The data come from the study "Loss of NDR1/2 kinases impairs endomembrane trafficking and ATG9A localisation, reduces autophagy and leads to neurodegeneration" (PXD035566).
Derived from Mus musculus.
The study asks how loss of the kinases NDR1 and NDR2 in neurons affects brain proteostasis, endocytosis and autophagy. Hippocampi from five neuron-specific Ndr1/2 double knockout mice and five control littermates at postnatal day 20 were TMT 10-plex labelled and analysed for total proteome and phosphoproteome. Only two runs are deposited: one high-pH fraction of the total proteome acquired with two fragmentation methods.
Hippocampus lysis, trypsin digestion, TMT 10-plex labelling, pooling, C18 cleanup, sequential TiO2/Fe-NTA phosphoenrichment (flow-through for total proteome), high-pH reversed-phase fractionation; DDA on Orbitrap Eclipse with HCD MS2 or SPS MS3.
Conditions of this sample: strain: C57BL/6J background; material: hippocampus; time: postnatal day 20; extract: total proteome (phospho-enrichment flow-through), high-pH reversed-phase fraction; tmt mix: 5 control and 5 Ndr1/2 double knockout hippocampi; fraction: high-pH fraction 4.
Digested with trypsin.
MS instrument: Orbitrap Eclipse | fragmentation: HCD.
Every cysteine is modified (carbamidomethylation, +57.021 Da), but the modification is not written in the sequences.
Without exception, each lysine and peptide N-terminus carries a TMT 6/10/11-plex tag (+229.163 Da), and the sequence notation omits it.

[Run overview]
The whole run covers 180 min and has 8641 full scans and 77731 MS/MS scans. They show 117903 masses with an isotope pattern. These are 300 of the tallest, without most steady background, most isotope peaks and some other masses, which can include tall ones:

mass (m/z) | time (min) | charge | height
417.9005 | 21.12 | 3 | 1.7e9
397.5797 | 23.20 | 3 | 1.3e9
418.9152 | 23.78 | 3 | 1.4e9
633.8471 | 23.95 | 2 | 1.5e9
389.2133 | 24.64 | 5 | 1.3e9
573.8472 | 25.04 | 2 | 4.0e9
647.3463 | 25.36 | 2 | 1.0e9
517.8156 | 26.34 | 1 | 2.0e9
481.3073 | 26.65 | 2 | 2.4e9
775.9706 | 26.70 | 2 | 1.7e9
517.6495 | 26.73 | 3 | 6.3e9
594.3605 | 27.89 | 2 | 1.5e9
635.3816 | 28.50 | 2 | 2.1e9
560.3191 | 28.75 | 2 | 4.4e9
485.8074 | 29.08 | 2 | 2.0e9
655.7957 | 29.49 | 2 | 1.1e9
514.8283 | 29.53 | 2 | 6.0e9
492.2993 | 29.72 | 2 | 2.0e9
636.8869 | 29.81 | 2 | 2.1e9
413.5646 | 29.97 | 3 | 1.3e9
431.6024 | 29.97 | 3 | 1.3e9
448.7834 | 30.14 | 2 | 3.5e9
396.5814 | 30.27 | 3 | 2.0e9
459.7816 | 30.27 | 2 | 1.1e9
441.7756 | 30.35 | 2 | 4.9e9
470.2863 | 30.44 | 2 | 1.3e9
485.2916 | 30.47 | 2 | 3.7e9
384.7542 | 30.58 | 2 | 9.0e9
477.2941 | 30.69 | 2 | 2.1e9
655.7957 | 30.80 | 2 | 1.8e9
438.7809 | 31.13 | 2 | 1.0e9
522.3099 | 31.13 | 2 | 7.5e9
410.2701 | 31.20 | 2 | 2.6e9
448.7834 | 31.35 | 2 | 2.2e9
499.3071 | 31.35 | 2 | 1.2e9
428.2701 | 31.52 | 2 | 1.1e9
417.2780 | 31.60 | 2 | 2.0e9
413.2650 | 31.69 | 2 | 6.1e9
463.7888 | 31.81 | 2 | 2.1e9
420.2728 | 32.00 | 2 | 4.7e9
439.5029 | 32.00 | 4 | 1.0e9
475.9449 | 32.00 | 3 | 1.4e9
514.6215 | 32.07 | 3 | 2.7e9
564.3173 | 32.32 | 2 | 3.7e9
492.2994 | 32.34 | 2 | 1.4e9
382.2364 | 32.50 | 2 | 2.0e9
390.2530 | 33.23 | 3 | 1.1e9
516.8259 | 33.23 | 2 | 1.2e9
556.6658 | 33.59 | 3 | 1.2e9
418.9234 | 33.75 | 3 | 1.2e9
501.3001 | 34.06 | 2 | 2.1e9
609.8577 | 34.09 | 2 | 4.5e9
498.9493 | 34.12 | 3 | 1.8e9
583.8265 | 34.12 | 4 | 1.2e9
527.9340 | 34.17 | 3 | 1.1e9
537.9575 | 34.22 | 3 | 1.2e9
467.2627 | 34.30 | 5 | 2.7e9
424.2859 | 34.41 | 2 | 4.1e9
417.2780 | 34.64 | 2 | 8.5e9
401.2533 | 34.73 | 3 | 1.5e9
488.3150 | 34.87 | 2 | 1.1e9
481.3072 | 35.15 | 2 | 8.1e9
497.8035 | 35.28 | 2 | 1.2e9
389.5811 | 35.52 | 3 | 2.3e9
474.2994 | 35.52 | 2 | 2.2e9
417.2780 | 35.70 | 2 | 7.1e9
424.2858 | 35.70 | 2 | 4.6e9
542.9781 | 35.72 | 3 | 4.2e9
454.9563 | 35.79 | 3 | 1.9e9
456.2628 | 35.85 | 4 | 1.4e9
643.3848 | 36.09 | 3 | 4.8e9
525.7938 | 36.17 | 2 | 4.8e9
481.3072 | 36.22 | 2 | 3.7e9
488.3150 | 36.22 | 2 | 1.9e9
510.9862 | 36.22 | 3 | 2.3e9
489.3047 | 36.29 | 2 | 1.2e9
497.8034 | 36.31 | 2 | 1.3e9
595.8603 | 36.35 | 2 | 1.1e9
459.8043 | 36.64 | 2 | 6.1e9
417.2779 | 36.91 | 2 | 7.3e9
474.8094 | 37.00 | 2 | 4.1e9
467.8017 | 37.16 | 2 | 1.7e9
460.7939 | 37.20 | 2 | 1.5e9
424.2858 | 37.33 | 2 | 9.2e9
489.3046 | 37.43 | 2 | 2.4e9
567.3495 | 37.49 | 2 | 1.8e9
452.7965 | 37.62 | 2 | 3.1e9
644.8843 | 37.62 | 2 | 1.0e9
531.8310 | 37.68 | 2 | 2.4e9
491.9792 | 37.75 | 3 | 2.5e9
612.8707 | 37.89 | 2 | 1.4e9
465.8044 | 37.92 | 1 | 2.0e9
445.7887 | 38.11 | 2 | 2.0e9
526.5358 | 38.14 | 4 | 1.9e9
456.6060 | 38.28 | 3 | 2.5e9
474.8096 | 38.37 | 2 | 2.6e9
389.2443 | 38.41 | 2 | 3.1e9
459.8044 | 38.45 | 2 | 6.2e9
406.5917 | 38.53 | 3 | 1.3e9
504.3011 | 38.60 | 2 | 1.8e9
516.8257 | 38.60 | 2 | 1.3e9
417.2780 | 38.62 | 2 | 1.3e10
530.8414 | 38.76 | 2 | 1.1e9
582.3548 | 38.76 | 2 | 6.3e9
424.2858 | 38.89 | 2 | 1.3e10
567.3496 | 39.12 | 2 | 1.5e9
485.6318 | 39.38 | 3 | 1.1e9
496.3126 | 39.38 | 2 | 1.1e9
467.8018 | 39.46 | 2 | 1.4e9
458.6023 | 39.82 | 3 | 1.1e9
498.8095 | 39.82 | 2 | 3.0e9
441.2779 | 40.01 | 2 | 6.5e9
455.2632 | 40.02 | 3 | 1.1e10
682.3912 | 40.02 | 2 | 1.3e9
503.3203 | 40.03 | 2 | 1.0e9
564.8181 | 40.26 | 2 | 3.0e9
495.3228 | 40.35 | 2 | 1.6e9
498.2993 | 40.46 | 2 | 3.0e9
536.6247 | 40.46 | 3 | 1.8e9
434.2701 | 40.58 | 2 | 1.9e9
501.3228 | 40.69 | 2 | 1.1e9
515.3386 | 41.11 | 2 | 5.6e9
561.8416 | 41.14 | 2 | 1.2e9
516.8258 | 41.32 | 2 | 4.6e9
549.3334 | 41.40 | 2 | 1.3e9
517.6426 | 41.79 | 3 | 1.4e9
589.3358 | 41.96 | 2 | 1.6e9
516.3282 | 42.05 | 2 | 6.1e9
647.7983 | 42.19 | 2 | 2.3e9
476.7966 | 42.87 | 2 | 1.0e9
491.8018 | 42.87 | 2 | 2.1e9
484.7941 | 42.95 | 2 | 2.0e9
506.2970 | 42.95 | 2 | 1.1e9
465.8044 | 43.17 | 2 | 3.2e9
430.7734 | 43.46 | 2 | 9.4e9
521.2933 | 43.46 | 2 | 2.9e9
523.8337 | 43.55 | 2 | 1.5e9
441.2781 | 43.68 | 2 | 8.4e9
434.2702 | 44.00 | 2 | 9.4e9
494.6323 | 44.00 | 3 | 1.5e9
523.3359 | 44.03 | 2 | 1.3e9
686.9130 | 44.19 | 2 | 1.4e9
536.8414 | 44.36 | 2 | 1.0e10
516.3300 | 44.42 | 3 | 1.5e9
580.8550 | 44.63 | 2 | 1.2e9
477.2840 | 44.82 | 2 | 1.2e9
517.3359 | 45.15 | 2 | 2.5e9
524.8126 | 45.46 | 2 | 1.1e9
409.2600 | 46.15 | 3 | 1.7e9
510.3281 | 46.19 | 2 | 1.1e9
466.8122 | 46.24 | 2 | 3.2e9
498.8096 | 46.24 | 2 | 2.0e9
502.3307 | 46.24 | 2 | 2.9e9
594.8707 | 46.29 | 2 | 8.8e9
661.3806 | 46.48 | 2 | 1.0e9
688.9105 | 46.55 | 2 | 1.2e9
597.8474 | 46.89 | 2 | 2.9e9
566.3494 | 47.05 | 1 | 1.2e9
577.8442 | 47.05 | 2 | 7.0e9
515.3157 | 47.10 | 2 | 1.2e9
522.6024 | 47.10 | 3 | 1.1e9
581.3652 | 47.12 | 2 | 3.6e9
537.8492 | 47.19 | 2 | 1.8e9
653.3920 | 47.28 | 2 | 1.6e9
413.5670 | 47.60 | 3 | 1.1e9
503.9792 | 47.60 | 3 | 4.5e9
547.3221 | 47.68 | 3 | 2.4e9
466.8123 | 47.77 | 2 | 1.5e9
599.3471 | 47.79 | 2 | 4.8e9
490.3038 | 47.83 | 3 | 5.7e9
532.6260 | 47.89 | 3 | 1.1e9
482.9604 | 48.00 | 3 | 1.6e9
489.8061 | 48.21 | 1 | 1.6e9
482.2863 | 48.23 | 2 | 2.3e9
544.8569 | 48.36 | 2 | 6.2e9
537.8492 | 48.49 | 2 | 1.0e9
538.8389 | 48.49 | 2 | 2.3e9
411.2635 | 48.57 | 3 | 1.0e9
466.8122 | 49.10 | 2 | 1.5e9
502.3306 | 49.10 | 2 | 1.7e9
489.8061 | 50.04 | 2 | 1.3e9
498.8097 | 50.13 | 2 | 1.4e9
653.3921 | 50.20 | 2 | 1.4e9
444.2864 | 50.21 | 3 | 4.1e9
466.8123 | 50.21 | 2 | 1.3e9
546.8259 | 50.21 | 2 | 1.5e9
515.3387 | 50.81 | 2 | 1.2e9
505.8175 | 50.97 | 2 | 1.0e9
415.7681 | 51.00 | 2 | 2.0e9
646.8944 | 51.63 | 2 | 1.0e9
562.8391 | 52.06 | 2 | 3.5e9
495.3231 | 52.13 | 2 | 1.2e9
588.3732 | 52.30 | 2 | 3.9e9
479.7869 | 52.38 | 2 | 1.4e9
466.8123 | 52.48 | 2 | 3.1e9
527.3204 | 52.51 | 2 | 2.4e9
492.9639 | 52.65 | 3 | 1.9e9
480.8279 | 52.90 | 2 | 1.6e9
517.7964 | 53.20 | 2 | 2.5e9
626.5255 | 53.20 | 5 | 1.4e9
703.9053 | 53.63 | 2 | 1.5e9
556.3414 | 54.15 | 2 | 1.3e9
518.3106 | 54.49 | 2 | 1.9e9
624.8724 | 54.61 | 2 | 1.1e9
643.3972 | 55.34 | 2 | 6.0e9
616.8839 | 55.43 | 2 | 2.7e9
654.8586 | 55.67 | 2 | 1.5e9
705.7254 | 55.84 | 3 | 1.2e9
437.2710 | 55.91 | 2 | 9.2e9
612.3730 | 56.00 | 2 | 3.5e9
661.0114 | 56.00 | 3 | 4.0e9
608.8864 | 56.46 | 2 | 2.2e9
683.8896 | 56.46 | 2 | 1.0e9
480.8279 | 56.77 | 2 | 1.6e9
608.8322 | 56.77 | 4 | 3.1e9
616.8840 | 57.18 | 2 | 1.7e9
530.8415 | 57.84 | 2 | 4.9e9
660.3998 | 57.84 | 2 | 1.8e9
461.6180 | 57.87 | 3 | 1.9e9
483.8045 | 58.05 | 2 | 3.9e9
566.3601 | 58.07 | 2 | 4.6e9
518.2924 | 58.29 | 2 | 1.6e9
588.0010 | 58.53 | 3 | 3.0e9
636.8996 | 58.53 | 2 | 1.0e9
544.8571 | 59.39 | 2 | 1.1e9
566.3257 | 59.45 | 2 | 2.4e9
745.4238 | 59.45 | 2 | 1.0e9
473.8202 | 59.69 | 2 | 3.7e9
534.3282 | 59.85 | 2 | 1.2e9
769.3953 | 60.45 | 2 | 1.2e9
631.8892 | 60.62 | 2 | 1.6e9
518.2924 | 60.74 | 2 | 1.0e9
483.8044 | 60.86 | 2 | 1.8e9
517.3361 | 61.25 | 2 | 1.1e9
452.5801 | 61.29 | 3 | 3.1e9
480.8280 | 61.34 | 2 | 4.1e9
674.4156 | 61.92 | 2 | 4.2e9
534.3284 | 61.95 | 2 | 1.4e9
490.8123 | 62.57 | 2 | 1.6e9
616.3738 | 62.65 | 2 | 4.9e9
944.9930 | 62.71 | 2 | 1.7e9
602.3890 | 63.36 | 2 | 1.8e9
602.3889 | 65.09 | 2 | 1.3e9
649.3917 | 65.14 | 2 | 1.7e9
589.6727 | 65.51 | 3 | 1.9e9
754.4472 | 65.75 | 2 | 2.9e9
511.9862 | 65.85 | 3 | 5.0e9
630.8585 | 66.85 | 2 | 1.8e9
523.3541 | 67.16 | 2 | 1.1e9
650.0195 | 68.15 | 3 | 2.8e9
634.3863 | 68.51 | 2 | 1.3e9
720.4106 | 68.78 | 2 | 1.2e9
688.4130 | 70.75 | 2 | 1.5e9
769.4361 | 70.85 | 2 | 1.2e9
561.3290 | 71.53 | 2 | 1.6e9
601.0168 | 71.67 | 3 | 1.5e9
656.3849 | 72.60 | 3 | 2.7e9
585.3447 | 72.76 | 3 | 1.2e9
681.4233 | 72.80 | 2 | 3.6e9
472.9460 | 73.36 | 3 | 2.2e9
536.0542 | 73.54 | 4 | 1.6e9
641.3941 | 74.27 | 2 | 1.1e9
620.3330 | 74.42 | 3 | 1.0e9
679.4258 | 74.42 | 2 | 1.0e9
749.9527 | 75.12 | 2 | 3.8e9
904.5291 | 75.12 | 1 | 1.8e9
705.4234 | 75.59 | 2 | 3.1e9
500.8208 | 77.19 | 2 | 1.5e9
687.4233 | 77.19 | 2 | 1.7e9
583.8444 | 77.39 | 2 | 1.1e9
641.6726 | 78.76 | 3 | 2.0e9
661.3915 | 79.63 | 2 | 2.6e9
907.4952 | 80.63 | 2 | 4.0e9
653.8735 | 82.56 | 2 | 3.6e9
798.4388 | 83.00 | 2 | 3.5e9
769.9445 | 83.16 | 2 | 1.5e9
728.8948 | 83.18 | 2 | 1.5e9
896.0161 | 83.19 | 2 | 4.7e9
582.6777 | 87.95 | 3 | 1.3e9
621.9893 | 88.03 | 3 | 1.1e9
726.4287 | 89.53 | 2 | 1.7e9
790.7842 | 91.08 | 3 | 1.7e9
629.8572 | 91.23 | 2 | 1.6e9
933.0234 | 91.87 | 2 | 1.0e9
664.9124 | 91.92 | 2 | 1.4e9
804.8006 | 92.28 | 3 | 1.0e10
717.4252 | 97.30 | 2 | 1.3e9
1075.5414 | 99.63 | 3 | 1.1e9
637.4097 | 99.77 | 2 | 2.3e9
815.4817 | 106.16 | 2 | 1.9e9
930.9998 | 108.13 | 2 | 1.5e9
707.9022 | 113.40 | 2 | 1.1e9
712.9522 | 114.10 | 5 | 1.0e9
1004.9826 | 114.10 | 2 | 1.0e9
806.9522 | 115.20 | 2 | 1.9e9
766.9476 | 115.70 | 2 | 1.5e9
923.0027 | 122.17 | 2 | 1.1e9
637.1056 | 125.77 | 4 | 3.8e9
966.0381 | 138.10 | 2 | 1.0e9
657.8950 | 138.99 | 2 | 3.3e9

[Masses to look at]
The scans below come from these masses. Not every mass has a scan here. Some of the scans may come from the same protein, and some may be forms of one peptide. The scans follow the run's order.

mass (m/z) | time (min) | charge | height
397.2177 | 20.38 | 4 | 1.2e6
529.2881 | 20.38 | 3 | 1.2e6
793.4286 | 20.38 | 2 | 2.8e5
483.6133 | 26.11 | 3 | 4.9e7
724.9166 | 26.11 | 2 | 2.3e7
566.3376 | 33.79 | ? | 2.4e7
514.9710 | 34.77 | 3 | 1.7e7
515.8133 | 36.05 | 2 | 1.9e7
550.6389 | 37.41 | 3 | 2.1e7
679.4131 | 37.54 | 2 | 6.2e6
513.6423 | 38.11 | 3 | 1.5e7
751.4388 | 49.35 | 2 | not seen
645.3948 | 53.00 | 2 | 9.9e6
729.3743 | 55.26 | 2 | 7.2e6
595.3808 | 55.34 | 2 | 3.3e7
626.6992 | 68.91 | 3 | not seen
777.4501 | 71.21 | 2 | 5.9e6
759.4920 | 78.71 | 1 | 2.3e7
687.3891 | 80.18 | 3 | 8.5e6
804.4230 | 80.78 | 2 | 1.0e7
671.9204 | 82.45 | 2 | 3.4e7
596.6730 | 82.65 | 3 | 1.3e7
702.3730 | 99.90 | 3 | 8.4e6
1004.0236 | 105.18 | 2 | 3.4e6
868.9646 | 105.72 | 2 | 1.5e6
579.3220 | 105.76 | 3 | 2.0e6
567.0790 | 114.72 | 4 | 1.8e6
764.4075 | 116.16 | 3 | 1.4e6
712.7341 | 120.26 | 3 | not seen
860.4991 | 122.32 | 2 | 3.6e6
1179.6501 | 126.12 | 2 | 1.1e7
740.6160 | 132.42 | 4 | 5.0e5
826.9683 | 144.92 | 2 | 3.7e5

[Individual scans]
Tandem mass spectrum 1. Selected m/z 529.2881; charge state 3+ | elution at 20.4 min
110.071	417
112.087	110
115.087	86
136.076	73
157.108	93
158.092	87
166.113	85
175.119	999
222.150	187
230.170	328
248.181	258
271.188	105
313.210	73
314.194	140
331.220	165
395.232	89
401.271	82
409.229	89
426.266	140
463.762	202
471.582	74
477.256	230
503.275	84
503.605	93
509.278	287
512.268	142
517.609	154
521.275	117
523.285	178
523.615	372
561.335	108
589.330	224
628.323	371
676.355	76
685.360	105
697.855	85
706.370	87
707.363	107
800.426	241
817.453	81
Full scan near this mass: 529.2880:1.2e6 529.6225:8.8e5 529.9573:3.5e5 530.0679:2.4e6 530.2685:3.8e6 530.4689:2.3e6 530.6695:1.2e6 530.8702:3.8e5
Marked peaks:
175.12,y1 +R
331.22,y2 +R
166.11,y2²⁺
222.15,b2²⁺ +GR
817.45,b5 +YPN
409.23,b5²⁺
521.28,b7²⁺ +HS
628.32,b9²⁺ +VD
706.37,b10²⁺ +R
157.11,y1-H2O
158.09,y1-NH3
313.21,y2-H2O
314.19,y2-NH3
426.27,b2-NH3
589.33,b3-NH3
800.43,b5-NH3
512.27,b7-H2O²⁺
697.86,b10-NH3²⁺
523.29,p-H2O³⁺
523.62,p-NH3³⁺
110.07,imm(H)
112.09,imm(R-NH3)
136.08,imm(Y)
230.17,tag ion
Peptide call: GRYPNHSVDRR
Confidence in the match: near certain, 99%
Protein: Scaffold attachment factor B1 (Safb, D3YXK2)

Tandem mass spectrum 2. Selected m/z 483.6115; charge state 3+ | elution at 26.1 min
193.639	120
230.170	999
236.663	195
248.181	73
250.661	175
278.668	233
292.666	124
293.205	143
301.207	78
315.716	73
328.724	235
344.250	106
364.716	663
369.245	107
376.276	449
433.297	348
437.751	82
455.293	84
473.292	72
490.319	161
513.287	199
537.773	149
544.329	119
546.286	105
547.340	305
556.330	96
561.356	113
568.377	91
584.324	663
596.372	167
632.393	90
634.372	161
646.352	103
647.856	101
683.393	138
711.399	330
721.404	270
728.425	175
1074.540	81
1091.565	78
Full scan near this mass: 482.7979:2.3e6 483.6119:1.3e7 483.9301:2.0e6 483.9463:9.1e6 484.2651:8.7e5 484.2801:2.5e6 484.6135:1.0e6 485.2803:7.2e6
Marked peaks:
376.28,y1 +K
490.32,y2 +N
547.34,y3 +G
634.37,y4 +S
721.40,y5 +S
193.64,b1²⁺ +R
250.66,b2²⁺ +N
728.43,b4 +LD
364.72,b4²⁺
473.29,y2-NH3
596.37,b3-NH3
711.40,b4-NH3
230.17,tag ion
Peptide call: RNLDSSGNK
Confidence in the match: near certain, 99%
Protein: Scaffold attachment factor B1 (Safb, D3YXK2)

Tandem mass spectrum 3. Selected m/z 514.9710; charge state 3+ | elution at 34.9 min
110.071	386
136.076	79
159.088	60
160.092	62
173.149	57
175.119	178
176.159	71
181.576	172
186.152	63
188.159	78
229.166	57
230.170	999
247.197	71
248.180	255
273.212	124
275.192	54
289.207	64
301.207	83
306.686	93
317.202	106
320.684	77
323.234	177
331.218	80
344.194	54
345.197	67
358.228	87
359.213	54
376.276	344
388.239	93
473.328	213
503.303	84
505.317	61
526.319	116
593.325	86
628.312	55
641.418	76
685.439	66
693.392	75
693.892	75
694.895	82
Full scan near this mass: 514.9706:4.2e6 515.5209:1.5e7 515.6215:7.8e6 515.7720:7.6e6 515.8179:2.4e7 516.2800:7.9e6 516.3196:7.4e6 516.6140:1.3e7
Marked peaks:
376.28,y1 +K
301.21,b1 +A
358.23,b2 +G
526.32,b4 +PA
273.21,a1
230.17,tag ion
Peptide call: AGPALGEGERK
Confidence in the match: near certain, 98%
Protein: Serrate RNA effector molecule homolog (Srrt, Q99MR6)

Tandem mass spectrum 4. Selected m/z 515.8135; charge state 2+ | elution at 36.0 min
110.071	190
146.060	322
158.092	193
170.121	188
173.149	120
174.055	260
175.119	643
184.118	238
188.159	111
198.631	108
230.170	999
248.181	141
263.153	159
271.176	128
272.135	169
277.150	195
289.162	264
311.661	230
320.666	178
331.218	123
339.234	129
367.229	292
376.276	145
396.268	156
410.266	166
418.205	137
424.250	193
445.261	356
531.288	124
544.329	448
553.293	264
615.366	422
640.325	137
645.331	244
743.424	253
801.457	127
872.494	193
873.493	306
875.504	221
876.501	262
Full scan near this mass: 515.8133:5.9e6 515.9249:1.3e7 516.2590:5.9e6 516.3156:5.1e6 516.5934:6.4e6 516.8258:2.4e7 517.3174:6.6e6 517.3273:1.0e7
Marked peaks:
175.12,y1 +R
331.22,b1 +T
445.26,b2 +N
544.33,b3 +V
615.37,b4 +A
743.42,b5 +Q
158.09,y1-NH3
271.18,y2-NH3
230.17,tag ion
Peptide call: TNVAQIR
Confidence in the match: near certain, 99%
Protein: AMP deaminase 3 (Ampd3, O08739) (or a close relative)

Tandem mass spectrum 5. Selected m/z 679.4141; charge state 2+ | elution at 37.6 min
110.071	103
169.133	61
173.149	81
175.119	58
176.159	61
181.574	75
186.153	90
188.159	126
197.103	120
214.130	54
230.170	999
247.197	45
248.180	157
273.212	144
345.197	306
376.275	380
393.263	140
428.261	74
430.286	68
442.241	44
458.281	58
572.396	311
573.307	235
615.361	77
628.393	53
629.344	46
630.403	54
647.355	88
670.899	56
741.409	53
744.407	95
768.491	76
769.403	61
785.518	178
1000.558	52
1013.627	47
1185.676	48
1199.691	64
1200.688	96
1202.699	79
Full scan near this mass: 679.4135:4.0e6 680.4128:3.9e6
Marked peaks:
376.28,y1 +K
572.40,y3 +PV
785.52,y5 +GR
393.26,y5²⁺
1013.63,y7 +ID
345.20,b1 +D
458.28,b2 +I
573.31,b3 +D
442.24,b6²⁺ +GRP
768.49,y5-NH3
769.40,b5-NH3
430.29,a2
670.90,p-NH3²⁺
230.17,tag ion
Peptide call: DIDGRPVK
Confidence in the match: near certain, 99%
Protein: Dehydrogenase/reductase SDR family member 1 (Dhrs1, Q99L04)

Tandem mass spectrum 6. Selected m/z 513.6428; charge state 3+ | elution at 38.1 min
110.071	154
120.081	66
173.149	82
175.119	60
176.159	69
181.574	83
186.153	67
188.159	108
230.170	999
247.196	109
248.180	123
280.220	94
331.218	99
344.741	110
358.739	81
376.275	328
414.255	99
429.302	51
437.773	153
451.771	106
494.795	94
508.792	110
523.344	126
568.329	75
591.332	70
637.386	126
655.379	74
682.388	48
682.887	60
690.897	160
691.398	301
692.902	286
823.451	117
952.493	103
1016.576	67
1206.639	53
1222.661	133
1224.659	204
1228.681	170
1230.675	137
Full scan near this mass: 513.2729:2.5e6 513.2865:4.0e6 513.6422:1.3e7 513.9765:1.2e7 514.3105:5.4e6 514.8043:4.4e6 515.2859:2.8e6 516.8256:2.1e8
Marked peaks:
376.28,y1 +K
523.34,y2 +F
637.39,y3 +N
823.45,y5 +GE
952.49,y6 +E
358.74,b2²⁺ +KE
451.77,b4²⁺ +GE
1016.58,b5 +N
508.79,b5²⁺
120.08,imm(F)
230.17,tag ion
Peptide call: KEGENFK
Confidence in the match: near certain, 99%
Protein: Tetratricopeptide repeat protein 9A (Ttc9, Q3V038)

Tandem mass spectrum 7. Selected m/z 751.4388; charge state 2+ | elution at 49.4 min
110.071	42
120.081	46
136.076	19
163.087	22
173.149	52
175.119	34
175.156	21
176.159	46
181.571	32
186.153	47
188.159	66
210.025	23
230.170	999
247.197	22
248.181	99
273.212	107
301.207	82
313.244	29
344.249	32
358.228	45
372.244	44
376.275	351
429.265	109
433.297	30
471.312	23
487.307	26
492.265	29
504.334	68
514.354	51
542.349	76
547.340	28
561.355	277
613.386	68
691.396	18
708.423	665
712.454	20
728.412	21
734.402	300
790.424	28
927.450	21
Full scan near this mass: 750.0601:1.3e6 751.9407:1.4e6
Marked peaks:
376.28,y1 +K
433.30,y2 +G
547.34,y3 +N
790.42,y5 +NE
301.21,b1 +A
372.24,b2 +A
429.27,b3 +G
542.35,b4 +I
613.39,b5 +A
712.45,b6 +V
273.21,a1
344.25,a2
514.35,a4
230.17,tag ion
Peptide call: AAGIAVNENGK
Confidence in the match: near certain, 99%
Protein: F-box only protein 10 (Fbxo10, Q7TQF2)

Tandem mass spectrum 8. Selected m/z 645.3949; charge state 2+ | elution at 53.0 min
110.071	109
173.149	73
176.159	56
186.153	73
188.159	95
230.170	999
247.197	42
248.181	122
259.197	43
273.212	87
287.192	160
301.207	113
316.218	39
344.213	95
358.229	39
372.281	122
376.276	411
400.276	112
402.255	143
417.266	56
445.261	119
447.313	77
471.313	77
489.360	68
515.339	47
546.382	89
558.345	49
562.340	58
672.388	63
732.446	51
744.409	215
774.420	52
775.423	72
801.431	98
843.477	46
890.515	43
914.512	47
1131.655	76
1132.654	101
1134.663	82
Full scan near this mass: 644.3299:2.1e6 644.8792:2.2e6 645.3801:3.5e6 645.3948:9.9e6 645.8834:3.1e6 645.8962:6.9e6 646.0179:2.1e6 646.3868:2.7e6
Marked peaks:
376.28,y1 +K
489.36,y2 +I
732.45,y4 +NE
344.21,b1 +N
445.26,b2 +T
558.35,b3 +I
672.39,b4 +N
801.43,b5 +E
914.51,b6 +I
316.22,a1
417.27,a2
230.17,tag ion
Peptide call: NTINEIK
Confidence in the match: very likely, 90%
Other candidates: GGLTQDLK, long shot, 10%
Protein: Lysophosphatidylcholine acyltransferase 2 (Lpcat2, Q8BYI6)

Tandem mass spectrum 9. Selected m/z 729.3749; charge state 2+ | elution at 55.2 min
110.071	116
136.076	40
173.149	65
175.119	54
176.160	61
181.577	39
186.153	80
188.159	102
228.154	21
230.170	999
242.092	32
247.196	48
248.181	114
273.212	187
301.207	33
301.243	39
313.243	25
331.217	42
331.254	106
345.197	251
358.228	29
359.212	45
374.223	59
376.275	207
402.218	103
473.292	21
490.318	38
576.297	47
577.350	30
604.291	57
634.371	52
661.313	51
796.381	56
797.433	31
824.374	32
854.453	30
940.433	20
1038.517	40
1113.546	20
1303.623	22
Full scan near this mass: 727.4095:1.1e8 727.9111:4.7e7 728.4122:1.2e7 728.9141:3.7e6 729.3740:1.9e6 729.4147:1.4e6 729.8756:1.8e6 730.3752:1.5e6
Marked peaks:
376.28,y1 +K
490.32,y2 +N
577.35,y3 +S
634.37,y4 +G
797.43,y5 +Y
854.45,y6 +G
1113.55,y8 +GW[Oxidation]
345.20,b1 +D
402.22,b2 +G
604.29,b3 +W[Oxidation]
661.31,b4 +G
824.37,b5 +Y
473.29,y2-NH3
1038.52,y7-H2O
374.22,a2
576.30,a3
796.38,a5
136.08,imm(Y)
230.17,tag ion
Peptide call: DGW[Oxidation]GYGSNK
Confidence in the match: very likely, 90%
Protein: Scaffold attachment factor B1 (Safb, D3YXK2)

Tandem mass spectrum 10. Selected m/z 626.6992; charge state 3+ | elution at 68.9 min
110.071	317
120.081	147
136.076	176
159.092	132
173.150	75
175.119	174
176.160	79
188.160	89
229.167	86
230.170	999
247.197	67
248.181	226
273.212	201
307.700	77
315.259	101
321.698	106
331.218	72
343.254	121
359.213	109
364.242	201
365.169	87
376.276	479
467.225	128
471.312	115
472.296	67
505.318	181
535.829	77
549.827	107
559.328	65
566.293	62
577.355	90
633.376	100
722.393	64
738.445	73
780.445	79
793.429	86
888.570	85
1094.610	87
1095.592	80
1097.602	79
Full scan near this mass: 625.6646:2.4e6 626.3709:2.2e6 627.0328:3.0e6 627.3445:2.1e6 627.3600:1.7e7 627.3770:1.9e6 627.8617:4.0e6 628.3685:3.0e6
Marked peaks:
376.28,y1 +K
505.32,y2 +E
633.38,y3 +Q
780.45,y4 +F
321.70,b3²⁺ +RQQ
549.83,b7²⁺
738.45,b4-NH3
120.08,imm(F)
230.17,tag ion
Peptide call: RQQILTEFQEK
Confidence in the match: near certain, 99%
Protein: Serine protease inhibitor A3N (Serpina3n, Q91WP6)

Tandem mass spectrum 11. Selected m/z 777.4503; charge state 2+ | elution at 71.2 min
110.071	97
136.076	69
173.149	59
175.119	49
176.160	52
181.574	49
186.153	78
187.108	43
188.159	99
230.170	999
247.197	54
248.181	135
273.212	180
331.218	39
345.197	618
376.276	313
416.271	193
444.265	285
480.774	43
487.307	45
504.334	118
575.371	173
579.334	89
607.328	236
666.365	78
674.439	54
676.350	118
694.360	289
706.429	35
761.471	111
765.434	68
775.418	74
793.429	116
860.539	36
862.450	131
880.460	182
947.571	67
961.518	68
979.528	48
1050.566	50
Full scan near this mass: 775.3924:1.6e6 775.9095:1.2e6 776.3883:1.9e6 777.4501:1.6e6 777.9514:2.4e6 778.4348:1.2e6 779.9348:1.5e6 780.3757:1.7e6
Marked peaks:
376.28,y1 +K
504.33,y2 +Q
575.37,y3 +A
674.44,y4 +V
761.47,y5 +S
860.54,y6 +V
947.57,y7 +S
345.20,b1 +D
444.27,b2 +V
607.33,b3 +Y
694.36,b4 +S
793.43,b5 +V
880.46,b6 +S
979.53,b7 +V
1050.57,b8 +A
487.31,y2-NH3
676.35,b4-H2O
775.42,b5-H2O
862.45,b6-H2O
961.52,b7-H2O
416.27,a2
579.33,a3
666.37,a4
765.43,a5
187.11,internal-SV
136.08,imm(Y)
230.17,tag ion
Peptide call: DVYSVSVAQK
Confidence in the match: near certain, 99%
Protein: Protein DPCD (Dpcd, Q8BPA8)

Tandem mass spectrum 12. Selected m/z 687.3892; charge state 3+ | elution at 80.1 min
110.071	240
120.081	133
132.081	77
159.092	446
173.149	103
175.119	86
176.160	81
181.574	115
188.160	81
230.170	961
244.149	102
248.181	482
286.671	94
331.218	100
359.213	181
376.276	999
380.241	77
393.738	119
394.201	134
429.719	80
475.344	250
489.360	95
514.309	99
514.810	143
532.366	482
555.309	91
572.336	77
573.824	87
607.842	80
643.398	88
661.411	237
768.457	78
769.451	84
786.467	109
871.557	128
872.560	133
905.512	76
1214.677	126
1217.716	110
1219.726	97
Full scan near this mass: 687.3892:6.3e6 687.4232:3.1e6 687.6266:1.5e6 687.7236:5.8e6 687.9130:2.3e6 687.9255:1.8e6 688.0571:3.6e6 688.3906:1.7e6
Marked peaks:
376.28,y1 +K
475.34,y2 +V
532.37,y3 +G
661.41,y4 +E
572.34,b3 +RGE
286.67,b3²⁺
786.47,b5 +IT
393.74,b5²⁺
514.31,b7²⁺ +IQ
643.40,y4-H2O
555.31,b3-NH3
768.46,b5-H2O
159.09,imm(W)
230.17,tag ion
Peptide call: RGEITIQEGWEGVK
Confidence in the match: near certain, 99%
Protein: Ras-related protein Rab-39B (Rab39b, Q8BHC1)

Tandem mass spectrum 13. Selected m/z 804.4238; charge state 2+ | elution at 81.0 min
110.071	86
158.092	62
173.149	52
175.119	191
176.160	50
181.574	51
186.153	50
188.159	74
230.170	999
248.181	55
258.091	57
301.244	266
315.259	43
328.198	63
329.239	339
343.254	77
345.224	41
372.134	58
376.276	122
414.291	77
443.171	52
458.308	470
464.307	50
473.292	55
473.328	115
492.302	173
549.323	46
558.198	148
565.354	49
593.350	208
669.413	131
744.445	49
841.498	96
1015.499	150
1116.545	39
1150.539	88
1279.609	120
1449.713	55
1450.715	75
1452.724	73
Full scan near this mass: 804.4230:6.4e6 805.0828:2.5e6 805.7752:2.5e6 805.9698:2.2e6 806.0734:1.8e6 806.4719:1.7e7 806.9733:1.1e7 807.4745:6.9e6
Marked peaks:
175.12,y1 +R
345.22,y3 +GL
458.31,y4 +I
1015.50,y9
1116.55,y10 +T
1279.61,y11 +Y
329.24,b1 +V
492.30,b2 +Y
593.35,b3 +T
1150.54,b8
158.09,y1-NH3
328.20,y3-NH3
301.24,a1
464.31,a2
565.35,a3
258.09,internal-PC
372.13,internal-PCN
443.17,internal-PCNA
558.20,internal-PCNAD
230.17,tag ion
Peptide call: VYTPCNADIGLR
Confidence in the match: near certain, 99%
Protein: 2',5'-phosphodiesterase 12 (Pde12, Q3TIU4)

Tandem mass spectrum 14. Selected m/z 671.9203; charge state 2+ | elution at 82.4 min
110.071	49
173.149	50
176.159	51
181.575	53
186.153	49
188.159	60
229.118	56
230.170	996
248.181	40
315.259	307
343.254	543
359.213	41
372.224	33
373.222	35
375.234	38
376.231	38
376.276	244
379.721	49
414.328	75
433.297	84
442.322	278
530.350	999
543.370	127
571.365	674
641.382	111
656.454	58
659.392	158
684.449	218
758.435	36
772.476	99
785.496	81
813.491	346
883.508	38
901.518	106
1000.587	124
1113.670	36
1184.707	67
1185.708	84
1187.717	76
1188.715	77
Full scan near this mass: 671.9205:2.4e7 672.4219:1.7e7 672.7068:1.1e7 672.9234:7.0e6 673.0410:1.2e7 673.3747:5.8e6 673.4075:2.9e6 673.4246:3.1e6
Marked peaks:
376.28,y1 +K
433.30,y2 +G
530.35,y3 +P
659.39,y4 +E
772.48,y5 +I
901.52,y6 +E
1000.59,y7 +V
343.25,b1 +L
442.32,b2 +V
571.37,b3 +E
684.45,b4 +I
813.49,b5 +E
641.38,y4-H2O
883.51,y6-H2O
315.26,a1
414.33,a2
543.37,a3
656.45,a4
785.50,a5
229.12,internal-VE
230.17,tag ion
Peptide call: LVEIEPGK
Confidence in the match: near certain, 99%
Protein: Ras-related protein Rab-39B (Rab39b, Q8BHC1)

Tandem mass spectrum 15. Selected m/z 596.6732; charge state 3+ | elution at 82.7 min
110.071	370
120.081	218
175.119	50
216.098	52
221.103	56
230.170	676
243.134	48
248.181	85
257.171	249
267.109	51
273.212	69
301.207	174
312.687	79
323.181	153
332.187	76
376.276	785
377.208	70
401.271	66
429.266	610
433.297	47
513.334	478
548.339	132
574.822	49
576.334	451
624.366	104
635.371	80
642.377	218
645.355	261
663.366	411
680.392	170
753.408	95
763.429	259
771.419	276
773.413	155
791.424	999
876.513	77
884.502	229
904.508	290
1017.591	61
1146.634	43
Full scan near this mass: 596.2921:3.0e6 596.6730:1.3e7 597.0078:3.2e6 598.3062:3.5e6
Marked peaks:
376.28,y1 +K
513.33,y2 +H
257.17,y2²⁺
642.38,y3 +E
771.42,y4 +E
884.50,y5 +L
301.21,b1 +A
429.27,b2 +Q
576.33,b3 +F
663.37,b4 +S
791.42,b5 +Q
904.51,b6 +I
1017.59,b7 +L
1146.63,b8 +E
624.37,y3-H2O
312.69,y3-H2O²⁺
753.41,y4-H2O
377.21,y4-H2O²⁺
645.36,b4-H2O
773.41,b5-H2O
273.21,a1
401.27,a2
548.34,a3
635.37,a4
763.43,a5
876.51,a6
216.10,internal-SQ
243.13,internal-LE
267.11,internal-EH
110.07,imm(H)
120.08,imm(F)
230.17,tag ion
Peptide call: AQFSQILEEHK
Confidence in the match: near certain, 99%
Protein: SH3 domain-binding protein 5-like (Sh3bp5l, Q99LH9)

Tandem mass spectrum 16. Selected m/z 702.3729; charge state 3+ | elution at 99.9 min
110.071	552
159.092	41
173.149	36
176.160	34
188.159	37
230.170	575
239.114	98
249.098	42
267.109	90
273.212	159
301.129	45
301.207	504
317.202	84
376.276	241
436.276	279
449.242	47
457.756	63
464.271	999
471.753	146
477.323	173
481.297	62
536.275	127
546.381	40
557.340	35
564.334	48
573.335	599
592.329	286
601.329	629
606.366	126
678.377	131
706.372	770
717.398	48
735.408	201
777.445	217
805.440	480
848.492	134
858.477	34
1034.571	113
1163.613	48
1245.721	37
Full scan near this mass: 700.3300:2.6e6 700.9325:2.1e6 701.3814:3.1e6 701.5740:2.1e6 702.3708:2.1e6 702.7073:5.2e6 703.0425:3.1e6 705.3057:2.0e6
Marked peaks:
376.28,y1 +K
477.32,y2 +T
606.37,y3 +E
735.41,y4 +E
848.49,y5 +L
1034.57,y6 +W
1163.61,y7 +E
317.20,b1 +S
464.27,b2 +F
592.33,b3 +Q
706.37,b4 +N
805.44,b5 +V
471.75,b6²⁺ +H
536.28,b7²⁺ +E
717.40,y4-H2O
436.28,a2
564.33,a3
678.38,a4
777.45,a5
239.11,internal-HE-CO
249.10,internal-HE-H2O
267.11,internal-HE
110.07,imm(H)
159.09,imm(W)
230.17,tag ion
Peptide call: SFQNVHEWLEETK
Confidence in the match: near certain, 99%
Protein: Ras-related protein Rab-39B (Rab39b, Q8BHC1)

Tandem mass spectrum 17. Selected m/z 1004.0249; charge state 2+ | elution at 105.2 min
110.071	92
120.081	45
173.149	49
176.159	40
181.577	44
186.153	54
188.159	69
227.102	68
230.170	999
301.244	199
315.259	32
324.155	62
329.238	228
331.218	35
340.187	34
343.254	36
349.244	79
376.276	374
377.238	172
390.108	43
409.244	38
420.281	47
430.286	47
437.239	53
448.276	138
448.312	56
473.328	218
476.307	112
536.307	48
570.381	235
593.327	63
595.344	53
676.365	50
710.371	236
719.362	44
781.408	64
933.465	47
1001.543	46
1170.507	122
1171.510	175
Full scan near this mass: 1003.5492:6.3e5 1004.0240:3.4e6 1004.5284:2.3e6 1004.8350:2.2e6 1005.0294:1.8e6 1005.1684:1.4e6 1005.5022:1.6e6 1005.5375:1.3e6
Marked peaks:
376.28,y1 +K
473.33,y2 +P
570.38,y3 +P
377.24,b1 +F
448.28,b2 +A
595.34,b3 +F
710.37,b4 +D
781.41,b5 +A
1170.51,b8 +CND
349.24,a1
420.28,a2
390.11,internal-CND
120.08,imm(F)
230.17,tag ion
1171.51,b8 13C
Peptide call: FAFDACNDVPAPPK
Confidence in the match: near certain, 99%
Protein: Scaffold attachment factor B1 (Safb, D3YXK2) (or a close relative)

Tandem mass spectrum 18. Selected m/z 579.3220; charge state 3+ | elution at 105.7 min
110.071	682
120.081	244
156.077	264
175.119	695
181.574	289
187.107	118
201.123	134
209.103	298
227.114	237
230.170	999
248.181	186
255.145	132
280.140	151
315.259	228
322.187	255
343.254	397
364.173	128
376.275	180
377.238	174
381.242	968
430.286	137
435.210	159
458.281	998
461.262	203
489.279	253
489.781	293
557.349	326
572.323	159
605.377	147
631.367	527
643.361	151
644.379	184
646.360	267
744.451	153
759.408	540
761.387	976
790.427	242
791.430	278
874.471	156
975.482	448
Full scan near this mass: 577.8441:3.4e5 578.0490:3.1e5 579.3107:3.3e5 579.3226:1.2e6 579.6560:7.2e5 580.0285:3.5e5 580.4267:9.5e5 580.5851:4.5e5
Marked peaks:
175.12,y1 +R
381.24,y6²⁺
489.28,y8²⁺ +TD
343.25,b1 +I
458.28,b2 +D
557.35,b3 +V
644.38,b4 +S
759.41,b5 +D
975.48,b7 +TD
461.26,y3-NH3
631.37,y5-NH3
744.45,y6-NH3
315.26,a1
430.29,a2
187.11,internal-VS
120.08,imm(F)
230.17,tag ion
489.78,y8²⁺ 13C
Peptide call: IDVSDTDLGIFRR
Confidence in the match: near certain, 99%
Protein: SID1 transmembrane family, member 1 (Sidt1, E9Q247)

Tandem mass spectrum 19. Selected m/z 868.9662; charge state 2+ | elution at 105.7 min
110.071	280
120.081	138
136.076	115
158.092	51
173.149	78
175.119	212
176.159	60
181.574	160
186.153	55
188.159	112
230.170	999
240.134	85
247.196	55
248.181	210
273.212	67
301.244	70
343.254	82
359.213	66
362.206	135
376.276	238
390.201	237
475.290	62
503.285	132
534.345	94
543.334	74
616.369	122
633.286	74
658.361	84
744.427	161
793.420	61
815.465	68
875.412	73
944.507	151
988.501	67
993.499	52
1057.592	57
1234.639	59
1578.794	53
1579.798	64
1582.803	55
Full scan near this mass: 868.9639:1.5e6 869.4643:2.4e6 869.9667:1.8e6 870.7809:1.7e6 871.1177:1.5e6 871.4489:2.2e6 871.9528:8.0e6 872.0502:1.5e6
Marked peaks:
175.12,y1 +R
793.42,y6
993.50,y8 +AE
1234.64,y10 +LQ
390.20,b1 +C
503.29,b2 +L
616.37,b3 +L
744.43,b4 +Q
815.47,b5 +A
944.51,b6 +E
1057.59,b7 +L
158.09,y1-NH3
362.21,a1
475.29,a2
136.08,imm(Y)
230.17,tag ion
Peptide call: CLLQAELVNYER
Confidence in the match: near certain, 99%
Protein: Tetratricopeptide repeat protein 9A (Ttc9, Q3V038)

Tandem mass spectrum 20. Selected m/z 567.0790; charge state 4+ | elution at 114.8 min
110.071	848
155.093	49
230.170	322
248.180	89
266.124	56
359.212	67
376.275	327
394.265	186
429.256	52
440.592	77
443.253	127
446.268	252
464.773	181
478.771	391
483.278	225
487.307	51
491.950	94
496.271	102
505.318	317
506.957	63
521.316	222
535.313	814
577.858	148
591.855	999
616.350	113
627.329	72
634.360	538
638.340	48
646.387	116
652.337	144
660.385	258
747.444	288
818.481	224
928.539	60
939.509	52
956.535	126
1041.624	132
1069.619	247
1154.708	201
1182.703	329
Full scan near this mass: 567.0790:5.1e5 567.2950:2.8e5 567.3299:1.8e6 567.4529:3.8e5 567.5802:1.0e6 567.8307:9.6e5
Marked peaks:
376.28,y1 +K
505.32,y2 +E
634.36,y3 +E
747.44,y4 +I
818.48,y5 +A
359.21,b1 +E
443.25,b5²⁺
956.54,b6 +A
478.77,b6²⁺
1069.62,b7 +L
535.31,b7²⁺
1182.70,b8 +L
591.86,b8²⁺
660.39,b9²⁺ +H
440.59,b9³⁺
483.28,b10³⁺ +Q
506.96,b11³⁺ +A
487.31,y2-H2O
616.35,y3-H2O
464.77,y6-H2O²⁺
646.39,y9-H2O²⁺
627.33,b3-NH3
939.51,b6-NH3
928.54,a6
1041.62,a7
1154.71,a8
266.12,internal-HQ
110.07,imm(H)
230.17,tag ion
Peptide call: ERELQALLHQAIEEK
Confidence in the match: near certain, 99%
Protein: Mitogen-activated protein kinase kinase kinase 5 (Map3k5, O35099)

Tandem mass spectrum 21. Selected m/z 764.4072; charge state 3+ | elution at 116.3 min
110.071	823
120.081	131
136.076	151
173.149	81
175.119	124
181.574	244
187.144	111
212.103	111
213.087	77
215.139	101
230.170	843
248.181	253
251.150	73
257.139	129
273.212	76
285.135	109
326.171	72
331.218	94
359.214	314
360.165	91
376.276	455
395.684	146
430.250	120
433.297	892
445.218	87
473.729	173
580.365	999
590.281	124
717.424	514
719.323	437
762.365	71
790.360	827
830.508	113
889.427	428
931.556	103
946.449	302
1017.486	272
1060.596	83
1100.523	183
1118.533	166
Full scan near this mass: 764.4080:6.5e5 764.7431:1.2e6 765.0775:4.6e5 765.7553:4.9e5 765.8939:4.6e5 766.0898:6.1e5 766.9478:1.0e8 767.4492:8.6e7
Marked peaks:
376.28,y1 +K
433.30,y2 +G
580.37,y3 +F
717.42,y4 +H
830.51,y5 +L
931.56,y6 +T
1060.60,y7 +E
359.21,b1 +E
430.25,b2 +A
590.28,b3 +C
719.32,b4 +E
790.36,b5 +A
889.43,b6 +V
946.45,b7 +G
1017.49,b8 +A
1118.53,b9 +T
1100.52,b9-H2O
331.22,a1
762.37,a5
187.14,internal-TL-CO
215.14,internal-TL
251.15,internal-LH
257.14,internal-HF-CO
285.14,internal-HF
110.07,imm(H)
120.08,imm(F)
230.17,tag ion
Peptide call: EACEAVGATLETLHFGK
Confidence in the match: near certain, 99%
Protein: Mitogen-activated protein kinase kinase kinase 5 (Map3k5, O35099)

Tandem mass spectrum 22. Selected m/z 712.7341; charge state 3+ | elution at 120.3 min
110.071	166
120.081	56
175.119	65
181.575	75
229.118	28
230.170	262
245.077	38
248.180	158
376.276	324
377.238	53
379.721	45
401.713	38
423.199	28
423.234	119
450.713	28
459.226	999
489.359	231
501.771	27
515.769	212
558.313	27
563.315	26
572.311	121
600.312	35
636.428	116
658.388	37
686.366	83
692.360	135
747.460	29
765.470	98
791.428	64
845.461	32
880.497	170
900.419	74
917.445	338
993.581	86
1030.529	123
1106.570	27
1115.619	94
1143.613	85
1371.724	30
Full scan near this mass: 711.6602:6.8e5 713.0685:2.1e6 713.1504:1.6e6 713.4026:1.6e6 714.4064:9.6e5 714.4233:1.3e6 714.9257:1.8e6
Marked peaks:
376.28,y1 +K
489.36,y2 +L
636.43,y3 +F
765.47,y4 +E
880.50,y5 +D
993.58,y6 +I
401.71,b5²⁺
917.45,b6 +D
459.23,b6²⁺
1030.53,b7 +L
515.77,b7²⁺
1143.61,b8 +L
572.31,b8²⁺
1371.72,b10 +ID
686.37,b10²⁺
747.46,y4-H2O
600.31,b3-NH3
900.42,b6-NH3
450.71,b6-NH3²⁺
1115.62,a8
229.12,internal-DL
245.08,internal-DE
120.08,imm(F)
230.17,tag ion
Peptide call: RACANDLLIDEFLK
Confidence in the match: near certain, 99%
Protein: Mitogen-activated protein kinase kinase kinase 5 (Map3k5, O35099)

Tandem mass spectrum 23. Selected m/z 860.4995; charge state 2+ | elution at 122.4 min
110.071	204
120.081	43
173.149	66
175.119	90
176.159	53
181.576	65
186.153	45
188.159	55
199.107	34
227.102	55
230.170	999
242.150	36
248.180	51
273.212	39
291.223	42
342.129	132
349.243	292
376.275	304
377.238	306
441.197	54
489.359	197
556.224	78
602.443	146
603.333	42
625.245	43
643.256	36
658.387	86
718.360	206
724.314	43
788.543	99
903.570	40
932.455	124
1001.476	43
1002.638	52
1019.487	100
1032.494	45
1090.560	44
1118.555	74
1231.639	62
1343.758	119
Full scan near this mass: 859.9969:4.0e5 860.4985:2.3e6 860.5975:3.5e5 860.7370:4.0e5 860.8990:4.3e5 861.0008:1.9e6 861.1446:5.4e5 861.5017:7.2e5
Marked peaks:
376.28,y1 +K
489.36,y2 +I
602.44,y3 +I
788.54,y5 +SV
903.57,y6 +D
1002.64,y7 +V
1343.76,y10 +PED
377.24,b1 +F
603.33,b3 +PE
718.36,b4 +D
932.46,b6 +VD
1019.49,b7 +S
1118.56,b8 +V
1231.64,b9 +I
1001.48,b7-H2O
349.24,a1
1090.56,a8
199.11,internal-PE-CO
227.10,internal-PE
342.13,internal-PED
441.20,internal-PEDV
556.22,internal-PEDVD
643.26,internal-PEDVDS
120.08,imm(F)
230.17,tag ion
Peptide call: FPEDVDSVIIK
Confidence in the match: near certain, 99%
Protein: SID1 transmembrane family, member 1 (Sidt1, E9Q247)

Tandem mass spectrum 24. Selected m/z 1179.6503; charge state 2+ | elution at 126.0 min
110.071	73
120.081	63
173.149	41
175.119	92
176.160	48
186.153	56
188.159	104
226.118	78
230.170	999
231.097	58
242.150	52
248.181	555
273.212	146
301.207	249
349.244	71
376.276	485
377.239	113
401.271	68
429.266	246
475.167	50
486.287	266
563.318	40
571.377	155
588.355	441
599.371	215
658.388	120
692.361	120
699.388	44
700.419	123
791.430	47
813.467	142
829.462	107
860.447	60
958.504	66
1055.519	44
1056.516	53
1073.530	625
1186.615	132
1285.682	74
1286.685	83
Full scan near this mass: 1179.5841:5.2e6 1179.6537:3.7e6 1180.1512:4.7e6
Marked peaks:
376.28,y1 +K
588.36,y3 +PD
813.47,y5 +PQ
301.21,b1 +A
429.27,b2 +Q
486.29,b3 +G
599.37,b4 +L
700.42,b5 +T
829.46,b6 +E
958.50,b7 +E
1073.53,b8 +D
1186.62,b9 +I
1285.68,b10 +V
699.39,y4-NH3
1055.52,b8-H2O
273.21,a1
401.27,a2
571.38,a4
226.12,internal-PQ
231.10,internal-TE
475.17,internal-TEED
120.08,imm(F)
230.17,tag ion
1056.52,b8-H2O 13C
1286.69,b10 13C
Peptide call: AQGLTEEDIVFLPQPDK
Confidence in the match: near certain, 99%
Protein: Prostaglandin-H2 D-isomerase (Ptgds, O09114)

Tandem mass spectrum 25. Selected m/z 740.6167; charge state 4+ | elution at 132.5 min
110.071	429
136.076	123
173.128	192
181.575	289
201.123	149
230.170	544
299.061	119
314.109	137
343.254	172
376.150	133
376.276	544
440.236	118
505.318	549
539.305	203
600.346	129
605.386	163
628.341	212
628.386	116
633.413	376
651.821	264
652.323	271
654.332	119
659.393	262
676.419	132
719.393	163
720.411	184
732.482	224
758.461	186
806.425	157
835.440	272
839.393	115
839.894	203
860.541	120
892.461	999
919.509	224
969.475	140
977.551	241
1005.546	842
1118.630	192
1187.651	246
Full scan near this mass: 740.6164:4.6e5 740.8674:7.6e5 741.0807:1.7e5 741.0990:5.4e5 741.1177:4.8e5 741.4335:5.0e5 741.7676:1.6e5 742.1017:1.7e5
Marked peaks:
440.24,y4
539.31,y5 +V
654.33,y6 +D
969.48,y9 +DSL
719.39,b4
806.43,b5 +S
919.51,b6 +L
651.82,b9²⁺ +HMD
839.39,b12²⁺ +PYD
376.15,internal-DPY
110.07,imm(H)
136.08,imm(Y)
230.17,tag ion
652.32,b9²⁺ 13C
839.89,b12²⁺ 13C
Peptide call: QVFDSLHMDPYDLTVDSLDVHAGR
Confidence in the match: very likely, 90%
Protein: AMP deaminase 3 (Ampd3, O08739)

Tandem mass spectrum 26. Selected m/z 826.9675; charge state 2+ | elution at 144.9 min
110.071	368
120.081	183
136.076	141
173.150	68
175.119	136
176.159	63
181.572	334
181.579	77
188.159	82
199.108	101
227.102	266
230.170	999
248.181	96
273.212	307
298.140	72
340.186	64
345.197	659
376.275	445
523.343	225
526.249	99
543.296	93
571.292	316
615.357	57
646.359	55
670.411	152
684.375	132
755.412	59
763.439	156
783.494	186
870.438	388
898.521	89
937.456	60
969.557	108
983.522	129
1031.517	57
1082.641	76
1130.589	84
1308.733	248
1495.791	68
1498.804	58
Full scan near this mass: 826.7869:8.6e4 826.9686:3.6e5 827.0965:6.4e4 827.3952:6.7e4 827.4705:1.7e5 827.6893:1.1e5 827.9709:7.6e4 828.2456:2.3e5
Marked peaks:
376.28,y1 +K
523.34,y2 +F
670.41,y3 +F
783.49,y4 +L
898.52,y5 +D
969.56,y6 +A
1082.64,y7 +I
1308.73,y9 +PE
345.20,b1 +D
571.29,b3 +PE
684.38,b4 +I
755.41,b5 +A
870.44,b6 +D
983.52,b7 +L
1130.59,b8 +F
646.36,y9-NH3²⁺
543.30,a3
199.11,internal-PE-CO
227.10,internal-PE
340.19,internal-PEI
526.25,internal-PEIAD
120.08,imm(F)
230.17,tag ion
Peptide call: DPEIADLFFK
Confidence in the match: near certain, 99%
Protein: Serine/threonine-protein kinase TAO3 (Taok3, Q8BYC6)

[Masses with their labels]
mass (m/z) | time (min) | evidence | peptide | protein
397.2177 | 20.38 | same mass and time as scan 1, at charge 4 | GRYPNHSVDRR | Safb
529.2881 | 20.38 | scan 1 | GRYPNHSVDRR | Safb
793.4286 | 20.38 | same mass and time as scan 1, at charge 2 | GRYPNHSVDRR | Safb
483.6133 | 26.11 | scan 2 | RNLDSSGNK | Safb
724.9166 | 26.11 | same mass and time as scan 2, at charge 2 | RNLDSSGNK | Safb
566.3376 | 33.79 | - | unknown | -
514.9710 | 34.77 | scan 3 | AGPALGEGERK | Srrt
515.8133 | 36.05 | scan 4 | TNVAQIR | Ampd3 (or a close relative)
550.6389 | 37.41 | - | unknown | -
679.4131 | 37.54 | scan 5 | DIDGRPVK | Dhrs1
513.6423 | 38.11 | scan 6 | KEGENFK | Ttc9
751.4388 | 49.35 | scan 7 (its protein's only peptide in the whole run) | AAGIAVNENGK | Fbxo10 (rests on one peptide)
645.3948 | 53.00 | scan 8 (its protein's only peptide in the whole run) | NTINEIK | Lpcat2 (rests on one peptide)
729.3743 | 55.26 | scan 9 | DGW[Oxidation]GYGSNK | Safb
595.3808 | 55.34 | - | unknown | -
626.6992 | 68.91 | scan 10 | RQQILTEFQEK | Serpina3n
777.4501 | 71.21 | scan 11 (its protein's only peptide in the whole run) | DVYSVSVAQK | Dpcd (rests on one peptide)
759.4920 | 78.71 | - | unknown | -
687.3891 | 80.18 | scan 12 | RGEITIQEGWEGVK | Rab39b
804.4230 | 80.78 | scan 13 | VYTPCNADIGLR | Pde12
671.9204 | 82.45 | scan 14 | LVEIEPGK | Rab39b
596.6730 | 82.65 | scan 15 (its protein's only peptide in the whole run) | AQFSQILEEHK | Sh3bp5l (rests on one peptide)
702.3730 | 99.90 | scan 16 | SFQNVHEWLEETK | Rab39b
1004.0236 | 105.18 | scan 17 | FAFDACNDVPAPPK | Safb (or a close relative)
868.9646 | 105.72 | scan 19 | CLLQAELVNYER | Ttc9
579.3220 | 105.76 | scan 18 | IDVSDTDLGIFRR | Sidt1
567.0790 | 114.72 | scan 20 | ERELQALLHQAIEEK | Map3k5
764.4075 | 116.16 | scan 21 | EACEAVGATLETLHFGK | Map3k5
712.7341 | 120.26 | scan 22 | RACANDLLIDEFLK | Map3k5
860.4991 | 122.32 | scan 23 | FPEDVDSVIIK | Sidt1
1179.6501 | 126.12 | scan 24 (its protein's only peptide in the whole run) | AQGLTEEDIVFLPQPDK | Ptgds (rests on one peptide)
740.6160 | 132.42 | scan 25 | QVFDSLHMDPYDLTVDSLDVHAGR | Ampd3
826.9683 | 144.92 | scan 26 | DPEIADLFFK | Taok3

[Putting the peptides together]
- Scans 1, 2, 9 and 17: 4 peptides of Scaffold attachment factor B1 (Safb, D3YXK2). These scans cover residues 46-54, 379-392, 777-787 and 818-826 of its 937 residues. 1 of the peptides could also come from a close relative.
- Scans 4 and 25: 2 peptides of AMP deaminase 3 (Ampd3, O08739). These scans cover residues 356-379 and 731-737 of its 766 residues. 1 of the peptides could also come from a close relative.
- Scans 6 and 19: 2 peptides of Tetratricopeptide repeat protein 9A (Ttc9, Q3V038). These scans cover residues 134-145 and 156-162 of its 219 residues.
- Scans 12, 14 and 16: 3 peptides of Ras-related protein Rab-39B (Rab39b, Q8BHC1). These scans cover residues 49-56, 96-108 and 177-190 of its 213 residues.
- Scans 18 and 23: 2 peptides of SID1 transmembrane family, member 1 (Sidt1, E9Q247). These scans cover residues 193-203 and 655-667 of its 832 residues.
- Scans 20, 21 and 22: 3 peptides of Mitogen-activated protein kinase kinase kinase 5 (Map3k5, O35099). These scans cover residues 125-141, 933-946 and 1270-1284 of its 1380 residues.